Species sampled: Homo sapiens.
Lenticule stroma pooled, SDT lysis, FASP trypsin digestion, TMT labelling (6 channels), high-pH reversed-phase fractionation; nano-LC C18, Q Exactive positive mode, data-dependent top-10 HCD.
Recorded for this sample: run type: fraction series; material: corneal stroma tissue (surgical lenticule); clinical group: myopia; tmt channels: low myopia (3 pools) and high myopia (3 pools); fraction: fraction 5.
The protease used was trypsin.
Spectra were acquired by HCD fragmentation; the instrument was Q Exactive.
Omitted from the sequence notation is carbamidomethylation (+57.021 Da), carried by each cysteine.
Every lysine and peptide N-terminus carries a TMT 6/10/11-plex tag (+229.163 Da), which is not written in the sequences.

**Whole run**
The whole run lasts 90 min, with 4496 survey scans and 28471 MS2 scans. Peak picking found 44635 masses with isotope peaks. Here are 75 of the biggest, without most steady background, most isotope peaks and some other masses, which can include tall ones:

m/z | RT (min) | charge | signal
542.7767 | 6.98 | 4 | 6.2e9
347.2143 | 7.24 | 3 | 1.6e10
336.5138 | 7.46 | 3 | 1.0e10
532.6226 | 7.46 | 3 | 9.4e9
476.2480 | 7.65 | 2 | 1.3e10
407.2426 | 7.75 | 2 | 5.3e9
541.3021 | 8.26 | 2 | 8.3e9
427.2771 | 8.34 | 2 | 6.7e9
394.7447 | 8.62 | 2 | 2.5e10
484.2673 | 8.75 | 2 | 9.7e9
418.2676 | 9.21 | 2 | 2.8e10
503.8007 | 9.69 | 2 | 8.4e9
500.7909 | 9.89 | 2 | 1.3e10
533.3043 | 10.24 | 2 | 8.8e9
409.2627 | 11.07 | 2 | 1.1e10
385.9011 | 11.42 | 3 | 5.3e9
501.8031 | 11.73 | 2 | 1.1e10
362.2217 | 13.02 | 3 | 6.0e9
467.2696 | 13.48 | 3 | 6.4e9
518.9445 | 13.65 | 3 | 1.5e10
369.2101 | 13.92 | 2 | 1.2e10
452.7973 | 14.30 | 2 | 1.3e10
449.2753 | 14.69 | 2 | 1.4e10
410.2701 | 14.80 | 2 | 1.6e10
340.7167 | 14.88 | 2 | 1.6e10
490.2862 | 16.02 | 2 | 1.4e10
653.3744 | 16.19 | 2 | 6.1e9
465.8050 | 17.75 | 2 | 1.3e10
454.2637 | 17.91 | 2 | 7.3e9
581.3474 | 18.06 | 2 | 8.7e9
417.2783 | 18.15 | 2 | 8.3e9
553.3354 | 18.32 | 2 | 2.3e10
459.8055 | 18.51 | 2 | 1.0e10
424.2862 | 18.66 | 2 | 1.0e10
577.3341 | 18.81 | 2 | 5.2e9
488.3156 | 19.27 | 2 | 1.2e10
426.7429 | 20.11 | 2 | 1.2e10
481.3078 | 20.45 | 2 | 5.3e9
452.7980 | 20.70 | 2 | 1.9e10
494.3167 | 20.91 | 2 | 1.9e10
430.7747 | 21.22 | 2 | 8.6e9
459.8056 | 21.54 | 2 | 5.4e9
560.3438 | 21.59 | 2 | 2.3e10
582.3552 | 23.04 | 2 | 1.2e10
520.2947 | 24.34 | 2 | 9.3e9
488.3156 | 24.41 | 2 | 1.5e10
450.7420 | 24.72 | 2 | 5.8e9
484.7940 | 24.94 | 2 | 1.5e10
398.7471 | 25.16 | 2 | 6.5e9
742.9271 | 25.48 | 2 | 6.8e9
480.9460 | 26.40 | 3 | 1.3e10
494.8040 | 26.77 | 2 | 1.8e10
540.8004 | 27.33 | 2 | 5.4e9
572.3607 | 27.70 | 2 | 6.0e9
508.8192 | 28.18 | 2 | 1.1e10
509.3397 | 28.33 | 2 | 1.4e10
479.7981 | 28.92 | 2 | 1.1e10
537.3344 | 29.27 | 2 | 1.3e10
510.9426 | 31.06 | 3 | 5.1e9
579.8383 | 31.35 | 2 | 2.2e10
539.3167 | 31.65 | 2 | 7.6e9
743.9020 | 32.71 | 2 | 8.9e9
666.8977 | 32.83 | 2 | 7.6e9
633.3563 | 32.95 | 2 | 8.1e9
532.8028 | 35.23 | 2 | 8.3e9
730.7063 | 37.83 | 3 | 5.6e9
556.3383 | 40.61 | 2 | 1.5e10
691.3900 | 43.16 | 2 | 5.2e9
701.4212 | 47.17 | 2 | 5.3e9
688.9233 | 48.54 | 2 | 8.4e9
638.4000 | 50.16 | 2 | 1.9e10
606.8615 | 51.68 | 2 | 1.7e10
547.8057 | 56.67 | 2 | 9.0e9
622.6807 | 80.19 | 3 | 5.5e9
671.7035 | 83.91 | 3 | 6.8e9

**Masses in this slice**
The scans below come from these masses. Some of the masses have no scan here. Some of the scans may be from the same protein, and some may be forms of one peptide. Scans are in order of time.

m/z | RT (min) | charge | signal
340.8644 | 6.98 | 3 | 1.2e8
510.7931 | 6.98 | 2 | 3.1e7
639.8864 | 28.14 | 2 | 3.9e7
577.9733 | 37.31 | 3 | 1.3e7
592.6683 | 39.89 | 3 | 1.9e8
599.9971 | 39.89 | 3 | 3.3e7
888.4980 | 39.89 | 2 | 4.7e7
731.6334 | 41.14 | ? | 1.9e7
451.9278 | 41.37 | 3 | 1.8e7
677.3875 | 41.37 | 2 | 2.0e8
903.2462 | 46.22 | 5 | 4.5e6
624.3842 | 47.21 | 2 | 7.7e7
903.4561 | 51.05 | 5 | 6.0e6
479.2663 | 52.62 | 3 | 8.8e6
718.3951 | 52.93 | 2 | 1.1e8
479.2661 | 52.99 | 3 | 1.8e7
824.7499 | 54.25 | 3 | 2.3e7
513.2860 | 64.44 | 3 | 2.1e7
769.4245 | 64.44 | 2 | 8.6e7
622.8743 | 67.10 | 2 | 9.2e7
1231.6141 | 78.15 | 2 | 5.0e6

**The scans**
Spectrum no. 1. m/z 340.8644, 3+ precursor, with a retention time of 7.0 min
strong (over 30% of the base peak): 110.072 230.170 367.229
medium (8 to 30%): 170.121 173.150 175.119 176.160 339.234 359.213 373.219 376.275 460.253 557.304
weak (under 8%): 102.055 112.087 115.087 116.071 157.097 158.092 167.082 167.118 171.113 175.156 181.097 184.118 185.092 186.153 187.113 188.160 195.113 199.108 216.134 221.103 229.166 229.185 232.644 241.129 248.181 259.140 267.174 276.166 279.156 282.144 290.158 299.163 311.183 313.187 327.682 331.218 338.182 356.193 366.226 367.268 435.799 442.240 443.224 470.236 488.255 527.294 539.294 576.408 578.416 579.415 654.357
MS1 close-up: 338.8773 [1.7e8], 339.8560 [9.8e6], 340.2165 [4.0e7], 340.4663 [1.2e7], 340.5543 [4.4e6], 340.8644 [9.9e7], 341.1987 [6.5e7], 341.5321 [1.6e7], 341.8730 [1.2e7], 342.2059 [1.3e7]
Interpreted peaks:
mz,ion
175.12,y_1
276.17,y_2
373.22,y_3
187.11,y_3^2
460.25,y_4
557.30,y_5
279.16,y_5^2
654.36,y_6
327.68,y_6^2
367.23,b_1
184.12,b_1^2
232.64,b_2^2
158.09,y_1-17
259.14,y_2-17
356.19,y_3-17
442.24,y_4-18
443.22,y_4-17
539.29,y_5-18
339.23,a_1
157.10,int. PS-28
167.08,int. PS-18
167.12,int. PP-28
171.11,int. PT-28
181.10,int. PT-18
185.09,int. PS
195.11,int. PP
199.11,int. PT
282.14,int. PPS
110.07,Imm-H
112.09,Imm-R-17
230.17,tag ion
ID: HPPSPTR (confident, 99%)

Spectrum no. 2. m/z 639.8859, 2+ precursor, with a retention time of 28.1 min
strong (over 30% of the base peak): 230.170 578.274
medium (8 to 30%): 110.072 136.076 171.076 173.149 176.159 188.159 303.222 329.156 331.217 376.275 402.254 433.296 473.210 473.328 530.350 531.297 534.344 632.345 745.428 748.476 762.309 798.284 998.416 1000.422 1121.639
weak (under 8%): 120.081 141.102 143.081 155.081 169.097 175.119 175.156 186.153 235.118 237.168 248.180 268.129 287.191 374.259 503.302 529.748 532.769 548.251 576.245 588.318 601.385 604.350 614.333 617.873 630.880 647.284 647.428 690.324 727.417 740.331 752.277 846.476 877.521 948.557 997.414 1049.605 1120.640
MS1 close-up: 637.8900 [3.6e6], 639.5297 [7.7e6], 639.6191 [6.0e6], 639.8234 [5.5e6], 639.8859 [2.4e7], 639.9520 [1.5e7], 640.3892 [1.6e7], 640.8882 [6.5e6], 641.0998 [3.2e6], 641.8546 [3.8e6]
Interpreted peaks:
mz,ion
376.28,y_1
433.30,y_2
534.34,y_3
647.43,y_4
748.48,y_5
877.52,y_6
948.56,y_7
331.22,b_1
402.25,b_2
531.30,b_3
632.35,b_4
745.43,b_5
846.48,b_6
614.33,b_4-18
727.42,b_5-18
303.22,a_1
374.26,a_2
503.30,a_3
604.35,a_4
630.88,precursor-18^2
230.17,tag ion
ID: TAETITGK (confident, 99%)

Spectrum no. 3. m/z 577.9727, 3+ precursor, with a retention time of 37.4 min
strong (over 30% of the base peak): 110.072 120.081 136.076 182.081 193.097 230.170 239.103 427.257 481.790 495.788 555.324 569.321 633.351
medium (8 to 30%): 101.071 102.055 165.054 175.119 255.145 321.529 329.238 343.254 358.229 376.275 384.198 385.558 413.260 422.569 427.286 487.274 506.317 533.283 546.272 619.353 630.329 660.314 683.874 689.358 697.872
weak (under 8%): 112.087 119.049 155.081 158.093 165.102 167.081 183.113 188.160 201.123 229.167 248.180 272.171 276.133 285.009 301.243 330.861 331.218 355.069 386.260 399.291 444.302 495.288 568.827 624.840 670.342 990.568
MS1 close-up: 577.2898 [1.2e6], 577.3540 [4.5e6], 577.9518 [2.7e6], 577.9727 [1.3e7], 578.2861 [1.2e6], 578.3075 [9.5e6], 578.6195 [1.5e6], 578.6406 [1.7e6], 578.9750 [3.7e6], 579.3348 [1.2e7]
Interpreted peaks:
mz,ion
182.08,y_1
239.10,y_2
358.23,b_1
427.26,b_5^2
990.57,b_6
495.79,b_6^2
569.32,b_7^2
633.35,b_8^2
697.87,b_9^2
487.27,b_6-17^2
624.84,b_8-17^2
689.36,b_9-17^2
276.13,int. FQ
101.07,Imm-Q
102.06,Imm-E
110.07,Imm-H
112.09,Imm-R-17
120.08,Imm-F
136.08,Imm-Y
230.17,tag ion
ID: QLRPEHFQEVGY (confident, 99%)

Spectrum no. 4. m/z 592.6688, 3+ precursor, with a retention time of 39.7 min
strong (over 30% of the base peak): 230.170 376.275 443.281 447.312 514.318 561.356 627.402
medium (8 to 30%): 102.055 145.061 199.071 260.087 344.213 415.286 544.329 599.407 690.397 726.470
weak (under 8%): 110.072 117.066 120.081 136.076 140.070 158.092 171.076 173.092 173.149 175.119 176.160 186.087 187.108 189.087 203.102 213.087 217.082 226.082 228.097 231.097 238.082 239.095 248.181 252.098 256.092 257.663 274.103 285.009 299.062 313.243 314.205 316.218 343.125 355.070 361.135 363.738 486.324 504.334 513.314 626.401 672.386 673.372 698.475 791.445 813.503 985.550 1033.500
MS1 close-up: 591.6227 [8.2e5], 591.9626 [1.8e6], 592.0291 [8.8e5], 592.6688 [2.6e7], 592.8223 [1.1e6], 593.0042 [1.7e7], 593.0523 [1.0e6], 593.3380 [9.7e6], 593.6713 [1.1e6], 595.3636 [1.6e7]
Interpreted peaks:
mz,ion
376.28,y_1
447.31,y_2
561.36,y_3
690.40,y_4
791.45,y_5
344.21,b_1
443.28,b_2
514.32,b_3
627.40,b_4
726.47,b_5
813.50,b_6
985.55,b_8
544.33,y_3-17
672.39,y_4-18
673.37,y_4-17
1033.50,y_8-17
316.22,a_1
415.29,a_2
486.32,a_3
599.41,a_4
698.48,a_5
117.07,int. SG-28
145.06,int. SG
158.09,int. NA-28
186.09,int. NA
187.11,int. VS
189.09,int. DT-28
199.07,int. DT-18
203.10,int. TE-28
213.09,int. TE-18
217.08,int. DT
231.10,int. TE
256.09,int. GDT-18
260.09,int. SGD
274.10,int. GDT
361.14,int. SGDT
102.06,Imm-E
230.17,tag ion
ID: NVALVSGDTENAK (confident, 99%)

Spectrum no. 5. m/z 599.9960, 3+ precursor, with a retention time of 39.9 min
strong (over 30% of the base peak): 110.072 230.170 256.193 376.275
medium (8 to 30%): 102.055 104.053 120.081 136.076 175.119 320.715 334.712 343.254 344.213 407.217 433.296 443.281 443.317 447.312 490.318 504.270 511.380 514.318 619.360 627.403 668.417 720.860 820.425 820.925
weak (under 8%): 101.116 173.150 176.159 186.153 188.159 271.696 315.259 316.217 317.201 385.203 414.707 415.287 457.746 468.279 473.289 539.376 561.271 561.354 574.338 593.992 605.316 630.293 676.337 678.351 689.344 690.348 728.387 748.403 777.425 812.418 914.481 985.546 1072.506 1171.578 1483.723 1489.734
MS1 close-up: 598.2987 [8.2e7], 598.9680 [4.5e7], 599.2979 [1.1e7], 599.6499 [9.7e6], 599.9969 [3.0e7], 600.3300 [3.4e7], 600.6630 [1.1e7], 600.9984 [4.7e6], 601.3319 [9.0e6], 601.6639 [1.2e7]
Interpreted peaks: -
ID: unassigned

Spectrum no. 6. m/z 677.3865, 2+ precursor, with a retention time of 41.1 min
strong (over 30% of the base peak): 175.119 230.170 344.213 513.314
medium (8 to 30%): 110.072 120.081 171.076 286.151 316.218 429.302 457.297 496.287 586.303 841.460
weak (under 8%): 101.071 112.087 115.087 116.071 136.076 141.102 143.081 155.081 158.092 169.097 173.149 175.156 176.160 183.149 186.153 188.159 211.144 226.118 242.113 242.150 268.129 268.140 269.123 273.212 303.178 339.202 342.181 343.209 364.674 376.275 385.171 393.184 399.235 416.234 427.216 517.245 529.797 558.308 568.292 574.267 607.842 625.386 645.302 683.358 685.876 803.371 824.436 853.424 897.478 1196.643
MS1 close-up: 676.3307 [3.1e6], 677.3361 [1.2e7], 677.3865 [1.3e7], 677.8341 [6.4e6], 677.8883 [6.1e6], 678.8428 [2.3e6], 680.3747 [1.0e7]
Interpreted peaks:
mz,ion
175.12,y_1
303.18,y_2
513.31,y_4
897.48,y_8
344.21,b_1
457.30,b_2
625.39,b_4
841.46,b_6
158.09,y_1-17
286.15,y_2-17
399.24,y_3-17
496.29,y_4-17
824.44,b_6-17
316.22,a_1
429.30,a_2
141.10,int. PA-28
169.10,int. PA
183.15,int. LP-28
211.14,int. LP
242.15,int. LQ
339.20,int. PLQ
385.17,int. PATD
427.22,int. TDPL
101.07,Imm-Q
112.09,Imm-R-17
230.17,tag ion
ID: NLPATDPLQR (confident, 99%)

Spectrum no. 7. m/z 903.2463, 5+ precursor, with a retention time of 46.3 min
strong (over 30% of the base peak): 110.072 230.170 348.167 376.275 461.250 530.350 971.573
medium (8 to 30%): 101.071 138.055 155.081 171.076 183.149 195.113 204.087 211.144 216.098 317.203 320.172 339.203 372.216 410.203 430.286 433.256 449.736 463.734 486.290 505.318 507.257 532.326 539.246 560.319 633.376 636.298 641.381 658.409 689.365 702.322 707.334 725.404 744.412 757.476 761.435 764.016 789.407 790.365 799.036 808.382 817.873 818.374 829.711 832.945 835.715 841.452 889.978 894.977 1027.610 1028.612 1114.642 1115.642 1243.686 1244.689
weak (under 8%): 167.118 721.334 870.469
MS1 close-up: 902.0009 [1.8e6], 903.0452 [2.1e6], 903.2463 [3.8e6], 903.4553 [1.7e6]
Interpreted peaks:
mz,ion
376.28,y_1
505.32,y_2
633.38,y_3
761.44,y_4
971.57,y_6
486.29,y_6^2
841.45,y_13^2
889.98,y_14^2
317.20,b_1
430.29,b_2
789.41,b_5
463.73,b_6^2
817.87,b_13^2
702.32,b_17^3
721.33,b_18^3
764.02,b_19^3
835.72,b_21^3
372.22,y_4-18^2
832.95,y_13-17^2
725.40,b_5-64
339.20,int. PLQ
410.20,int. PPSQ
507.26,int. PPPSQ
539.25,int. PPSQE
636.30,int. PPPSQE
101.07,Imm-Q
110.07,Imm-H
230.17,tag ion
818.37,b_13^2 isotope
ID: SLPM(+15.99)DHPDSSQHGPPFEGQSQVQPPPSQEATPLQQEK via the M+2 peak (leaning, 70%); alternatively SLP(+15.99)MDHPDSSQHGPPFEGQSQVQPPPSQEATPLQQEK via the M+2 peak (doubtful, 15%); alternatively something else (doubtful, 15%)
Positional isomers that this scan does not fully resolve.

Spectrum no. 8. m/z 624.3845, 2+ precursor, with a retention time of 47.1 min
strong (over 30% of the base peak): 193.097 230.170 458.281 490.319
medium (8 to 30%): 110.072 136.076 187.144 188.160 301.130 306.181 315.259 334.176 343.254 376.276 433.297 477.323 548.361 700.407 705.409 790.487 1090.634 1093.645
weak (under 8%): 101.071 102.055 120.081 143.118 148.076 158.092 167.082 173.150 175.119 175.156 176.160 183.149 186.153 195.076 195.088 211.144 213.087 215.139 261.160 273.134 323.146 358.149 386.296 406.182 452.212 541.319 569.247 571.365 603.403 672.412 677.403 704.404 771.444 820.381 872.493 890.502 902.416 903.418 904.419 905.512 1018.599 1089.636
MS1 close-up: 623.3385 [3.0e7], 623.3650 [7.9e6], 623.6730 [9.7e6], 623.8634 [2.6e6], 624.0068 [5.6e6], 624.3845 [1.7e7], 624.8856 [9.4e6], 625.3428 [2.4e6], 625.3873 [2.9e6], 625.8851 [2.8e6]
Interpreted peaks:
mz,ion
376.28,y_1
477.32,y_2
548.36,y_3
677.40,y_4
790.49,y_5
905.51,y_6
343.25,b_1
458.28,b_2
571.37,b_3
700.41,b_4
771.44,b_5
872.49,b_6
315.26,a_1
672.41,a_4
102.06,Imm-E
230.17,tag ion
ID: LDLEATK (confident, 99%)

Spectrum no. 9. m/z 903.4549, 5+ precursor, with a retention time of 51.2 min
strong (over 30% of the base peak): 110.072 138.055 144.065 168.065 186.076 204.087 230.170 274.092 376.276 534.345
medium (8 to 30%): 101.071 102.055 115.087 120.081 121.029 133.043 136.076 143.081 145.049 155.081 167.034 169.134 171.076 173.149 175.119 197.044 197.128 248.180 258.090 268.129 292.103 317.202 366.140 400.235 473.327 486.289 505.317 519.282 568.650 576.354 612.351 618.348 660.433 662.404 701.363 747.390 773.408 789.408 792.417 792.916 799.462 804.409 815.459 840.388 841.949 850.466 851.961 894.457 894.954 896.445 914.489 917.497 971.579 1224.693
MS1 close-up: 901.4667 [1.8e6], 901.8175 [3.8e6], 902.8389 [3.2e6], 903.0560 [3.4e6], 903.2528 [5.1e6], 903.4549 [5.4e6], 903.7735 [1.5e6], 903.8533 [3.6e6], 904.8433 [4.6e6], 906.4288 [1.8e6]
Interpreted peaks:
mz,ion
376.28,y_1
505.32,y_2
971.58,y_6
486.29,y_6^2
792.92,y_12^2
317.20,b_1
789.41,b_5
101.07,Imm-Q
102.06,Imm-E
110.07,Imm-H
120.08,Imm-F
230.17,tag ion
ID: SLPM(+15.99)DHPDSSQHGPPFEGQSQVQPPPSQEATPLQQEK via the M+3 peak (doubtful, 15%); alternatively SLPMDHP(+15.99)DSSQHGPPFEGQSQVQPPPSQEATPLQQEK via the M+3 peak (doubtful, 5%); alternatively SLPMDHPDSSQHGP(+15.99)PFEGQSQVQPPPSQEATPLQQEK via the M+3 peak (doubtful, 5%); alternatively SLPMDHPDSSQHGPP(+15.99)FEGQSQVQPPPSQEATPLQQEK via the M+3 peak (doubtful, 5%); alternatively something else (leaning, 70%)
Positional isomers that this scan does not fully resolve.

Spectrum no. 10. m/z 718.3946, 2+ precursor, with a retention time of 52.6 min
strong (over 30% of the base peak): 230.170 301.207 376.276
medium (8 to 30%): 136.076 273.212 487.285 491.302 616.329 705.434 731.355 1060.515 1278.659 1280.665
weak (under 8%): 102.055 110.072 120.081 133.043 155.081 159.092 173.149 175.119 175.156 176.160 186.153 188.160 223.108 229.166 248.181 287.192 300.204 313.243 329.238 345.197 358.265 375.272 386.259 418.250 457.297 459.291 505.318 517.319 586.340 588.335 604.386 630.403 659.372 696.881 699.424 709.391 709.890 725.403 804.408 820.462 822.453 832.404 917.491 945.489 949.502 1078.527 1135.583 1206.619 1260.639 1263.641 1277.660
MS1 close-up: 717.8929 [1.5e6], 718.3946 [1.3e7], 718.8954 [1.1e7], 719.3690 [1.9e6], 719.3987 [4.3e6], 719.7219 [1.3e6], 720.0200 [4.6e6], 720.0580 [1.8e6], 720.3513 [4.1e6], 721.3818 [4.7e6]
Interpreted peaks:
mz,ion
376.28,y_1
491.30,y_2
604.39,y_3
705.43,y_4
820.46,y_5
949.50,y_6
1135.58,y_7
301.21,b_1
487.29,b_2
616.33,b_3
731.36,b_4
832.40,b_5
945.49,b_6
1060.52,b_7
358.27,y_1-18
273.21,a_1
459.29,a_2
588.34,a_3
804.41,a_5
917.49,a_6
709.39,precursor-18^2
102.06,Imm-E
159.09,Imm-W
230.17,tag ion
709.89,precursor-18^2 isotope
ID: AWEDTLDK (confident, 99%)

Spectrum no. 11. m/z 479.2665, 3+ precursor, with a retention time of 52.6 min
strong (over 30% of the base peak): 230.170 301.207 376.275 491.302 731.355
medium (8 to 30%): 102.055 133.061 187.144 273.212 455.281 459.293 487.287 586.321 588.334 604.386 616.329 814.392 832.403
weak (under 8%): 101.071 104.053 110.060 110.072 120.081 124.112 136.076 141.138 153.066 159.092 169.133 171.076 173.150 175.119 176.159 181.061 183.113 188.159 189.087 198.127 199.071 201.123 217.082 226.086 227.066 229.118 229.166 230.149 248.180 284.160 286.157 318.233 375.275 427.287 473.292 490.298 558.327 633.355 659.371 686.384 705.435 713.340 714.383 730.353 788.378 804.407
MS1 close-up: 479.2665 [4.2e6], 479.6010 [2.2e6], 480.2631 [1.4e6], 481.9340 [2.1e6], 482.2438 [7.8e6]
Same neutral mass as scan 10, in a different charge state and at about the same time. Recurring here: that scan's b_2, b_3, b_4, b_5, y_1, y_2, y_3 and y_4.
Interpreted peaks:
mz,ion
376.28,y_1
491.30,y_2
604.39,y_3
705.44,y_4
301.21,b_1
487.29,b_2
616.33,b_3
731.36,b_4
832.40,b_5
473.29,y_2-18
713.34,b_4-18
814.39,b_5-18
273.21,a_1
459.29,a_2
588.33,a_3
804.41,a_5
189.09,int. DT-28
199.07,int. DT-18
201.12,int. LD-28
217.08,int. DT
229.12,int. LD
102.06,Imm-E
159.09,Imm-W
230.17,tag ion
ID: AWEDTLDK (confident, 99%)

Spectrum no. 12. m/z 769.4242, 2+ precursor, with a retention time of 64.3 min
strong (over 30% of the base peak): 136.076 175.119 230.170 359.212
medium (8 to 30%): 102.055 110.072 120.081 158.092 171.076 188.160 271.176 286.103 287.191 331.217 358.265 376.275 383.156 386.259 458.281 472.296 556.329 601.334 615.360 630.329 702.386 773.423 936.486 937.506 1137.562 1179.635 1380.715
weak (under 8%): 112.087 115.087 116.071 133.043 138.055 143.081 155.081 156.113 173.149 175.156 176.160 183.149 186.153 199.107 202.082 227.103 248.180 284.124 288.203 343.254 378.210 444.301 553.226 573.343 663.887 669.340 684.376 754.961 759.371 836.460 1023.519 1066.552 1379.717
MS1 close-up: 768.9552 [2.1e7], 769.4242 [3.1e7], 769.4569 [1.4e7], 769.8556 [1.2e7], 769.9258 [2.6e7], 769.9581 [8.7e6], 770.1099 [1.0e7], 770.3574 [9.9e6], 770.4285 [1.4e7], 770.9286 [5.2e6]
Interpreted peaks:
mz,ion
175.12,y_1
288.20,y_2
836.46,y_7
937.51,y_8
1066.55,y_9
1179.64,y_10
359.21,b_1
472.30,b_2
601.33,b_3
702.39,b_4
773.42,b_5
936.49,b_6
1023.52,b_7
1137.56,b_8
158.09,y_1-17
271.18,y_2-17
684.38,b_4-18
331.22,a_1
444.30,a_2
573.34,a_3
202.08,int. SN
102.06,Imm-E
112.09,Imm-R-17
136.08,Imm-Y
230.17,tag ion
ID: ELETAYSNLLR (confident, 99%)

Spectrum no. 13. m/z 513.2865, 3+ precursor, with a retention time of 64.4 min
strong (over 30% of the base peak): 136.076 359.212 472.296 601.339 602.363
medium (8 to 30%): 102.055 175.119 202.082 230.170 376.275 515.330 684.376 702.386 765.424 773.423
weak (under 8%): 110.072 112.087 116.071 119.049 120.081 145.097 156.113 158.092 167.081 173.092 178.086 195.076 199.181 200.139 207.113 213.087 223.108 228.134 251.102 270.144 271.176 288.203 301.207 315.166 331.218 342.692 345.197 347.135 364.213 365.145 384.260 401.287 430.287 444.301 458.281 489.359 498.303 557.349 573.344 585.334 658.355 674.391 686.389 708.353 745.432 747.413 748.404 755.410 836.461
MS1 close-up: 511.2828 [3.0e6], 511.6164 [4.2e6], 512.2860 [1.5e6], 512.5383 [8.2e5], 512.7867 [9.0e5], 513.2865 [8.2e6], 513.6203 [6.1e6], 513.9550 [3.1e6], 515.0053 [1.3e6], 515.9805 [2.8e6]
Same neutral mass as scan 12, in a different charge state and at about the same time. Recurring here: that scan's b_1, b_2, b_3, b_4, b_5, y_1, y_2 and y_7.
Interpreted peaks:
mz,ion
175.12,y_1
288.20,y_2
401.29,y_3
515.33,y_4
602.36,y_5
765.42,y_6
836.46,y_7
359.21,b_1
472.30,b_2
601.34,b_3
702.39,b_4
773.42,b_5
158.09,y_1-17
271.18,y_2-17
384.26,y_3-17
498.30,y_4-17
585.33,y_5-17
747.41,y_6-18
748.40,y_6-17
684.38,b_4-18
755.41,b_5-18
331.22,a_1
444.30,a_2
573.34,a_3
674.39,a_4
745.43,a_5
145.10,int. TA-28
173.09,int. TA
200.14,int. NL-28
202.08,int. SN
223.11,int. YS-28
228.13,int. NL
251.10,int. YS
315.17,int. SNL
347.14,int. YSN-18
365.15,int. YSN
102.06,Imm-E
112.09,Imm-R-17
136.08,Imm-Y
230.17,tag ion
ID: ELETAYSNLLR (confident, 99%)

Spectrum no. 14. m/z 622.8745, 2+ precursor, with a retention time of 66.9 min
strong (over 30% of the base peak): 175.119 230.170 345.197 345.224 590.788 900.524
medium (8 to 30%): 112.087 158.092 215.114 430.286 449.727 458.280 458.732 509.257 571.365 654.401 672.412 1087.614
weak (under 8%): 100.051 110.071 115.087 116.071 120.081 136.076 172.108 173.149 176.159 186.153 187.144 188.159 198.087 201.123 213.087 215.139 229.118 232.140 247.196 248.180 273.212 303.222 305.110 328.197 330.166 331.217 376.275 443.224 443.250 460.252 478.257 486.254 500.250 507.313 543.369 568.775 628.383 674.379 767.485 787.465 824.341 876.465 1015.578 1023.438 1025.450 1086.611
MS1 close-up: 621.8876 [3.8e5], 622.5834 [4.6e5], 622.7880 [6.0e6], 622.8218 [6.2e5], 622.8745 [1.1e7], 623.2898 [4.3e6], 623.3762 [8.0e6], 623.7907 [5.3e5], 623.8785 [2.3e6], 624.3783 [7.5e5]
Interpreted peaks:
mz,ion
175.12,y_1
232.14,y_2
345.22,y_3
460.25,y_4
674.38,y_6
787.47,y_7
345.20,b_1
458.28,b_2
571.37,b_3
672.41,b_4
900.52,b_6
158.09,y_1-17
215.11,y_2-17
328.20,y_3-17
443.22,y_4-17
654.40,b_4-18
767.49,b_5-18
430.29,a_2
543.37,a_3
187.14,int. LT-28
201.12,int. ID-28
215.14,int. LT
229.12,int. ID
330.17,int. TID
443.25,int. LTID
112.09,Imm-R-17
230.17,tag ion
ID: DILTIDIGR (confident, 99%)

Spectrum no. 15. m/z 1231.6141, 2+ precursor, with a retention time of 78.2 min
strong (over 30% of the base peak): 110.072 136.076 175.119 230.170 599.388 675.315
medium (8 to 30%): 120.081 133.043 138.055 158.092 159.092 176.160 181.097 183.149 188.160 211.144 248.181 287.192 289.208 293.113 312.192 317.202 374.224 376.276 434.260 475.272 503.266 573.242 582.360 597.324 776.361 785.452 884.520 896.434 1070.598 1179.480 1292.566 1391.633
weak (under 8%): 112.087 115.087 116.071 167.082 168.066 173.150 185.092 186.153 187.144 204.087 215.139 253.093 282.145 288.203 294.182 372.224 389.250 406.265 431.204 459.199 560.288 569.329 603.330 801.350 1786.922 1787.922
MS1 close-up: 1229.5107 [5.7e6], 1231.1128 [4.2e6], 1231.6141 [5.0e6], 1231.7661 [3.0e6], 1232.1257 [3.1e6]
Interpreted peaks:
mz,ion
175.12,y_1
288.20,y_2
389.25,y_3
599.39,y_5
785.45,y_7
884.52,y_8
1070.60,y_9
1786.92,y_16
317.20,b_1
374.22,b_2
503.27,b_3
560.29,b_4
675.32,b_5
776.36,b_6
1179.48,b_10
1292.57,b_11
1391.63,b_12
158.09,y_1-17
372.22,y_3-17
582.36,y_5-17
289.21,a_1
475.27,a_3
183.15,int. PL-28
187.14,int. LT-28
211.14,int. PL
215.14,int. LT
294.18,int. PLT-18
312.19,int. PLT
112.09,Imm-R-17
133.04,Imm-C(cam)
159.09,Imm-W
230.17,tag ion
1787.92,y_16 isotope
ID: SGEGDTGCGELVWVGEPLTLR via the M+1 peak (confident, 99%)

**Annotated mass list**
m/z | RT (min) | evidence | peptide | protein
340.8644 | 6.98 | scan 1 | HPPSPTR | ECM1
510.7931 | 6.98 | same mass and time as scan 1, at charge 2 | HPPSPTR | ECM1
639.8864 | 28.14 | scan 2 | TAETITGK | MYOC
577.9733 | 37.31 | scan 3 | QLRPEHFQEVGY | ECM1
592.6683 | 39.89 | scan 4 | NVALVSGDTENAK | ECM1
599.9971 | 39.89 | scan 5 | unknown | -
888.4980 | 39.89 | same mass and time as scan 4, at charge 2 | NVALVSGDTENAK | ECM1
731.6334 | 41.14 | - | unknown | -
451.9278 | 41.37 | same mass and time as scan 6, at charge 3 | NLPATDPLQR | ECM1
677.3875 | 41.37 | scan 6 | NLPATDPLQR | ECM1
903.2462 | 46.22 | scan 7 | SLPM(+15.99)DHPDSSQHGPPFEGQSQVQPPPSQEATPLQQEK via the M+2 peak (site uncertain) | ECM1
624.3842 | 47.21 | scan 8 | LDLEATK | MYOC
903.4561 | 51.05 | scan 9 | SLPM(+15.99)DHPDSSQHGPPFEGQSQVQPPPSQEATPLQQEK via the M+3 peak (only a guess) | ECM1, if the peptide is right
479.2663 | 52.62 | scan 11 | AWEDTLDK | ECM1
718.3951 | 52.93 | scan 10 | AWEDTLDK | ECM1
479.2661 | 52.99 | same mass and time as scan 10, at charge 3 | AWEDTLDK | ECM1
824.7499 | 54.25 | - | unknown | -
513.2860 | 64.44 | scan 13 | ELETAYSNLLR | MYOC
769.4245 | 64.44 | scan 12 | ELETAYSNLLR | MYOC
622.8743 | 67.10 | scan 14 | DILTIDIGR | ECM1
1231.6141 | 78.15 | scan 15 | SGEGDTGCGELVWVGEPLTLR via the M+1 peak | MYOC

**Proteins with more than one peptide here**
- Scans 1, 3, 4, 6, 7, 10, 11 and 14: 7 peptides of Extracellular matrix protein 1 (ECM1, Q16610). These scans cover residues 32-43, 54-90, 324-333, 361-368, 386-392, 408-416 and 506-518 of its 540 residues. Scan 9 may belong here too.
- Scans 2, 8, 12, 13 and 15: 4 peptides of Myocilin (MYOC, Q99972). These scans cover residues 83-89, 137-147 and 238-266 of its 504 residues.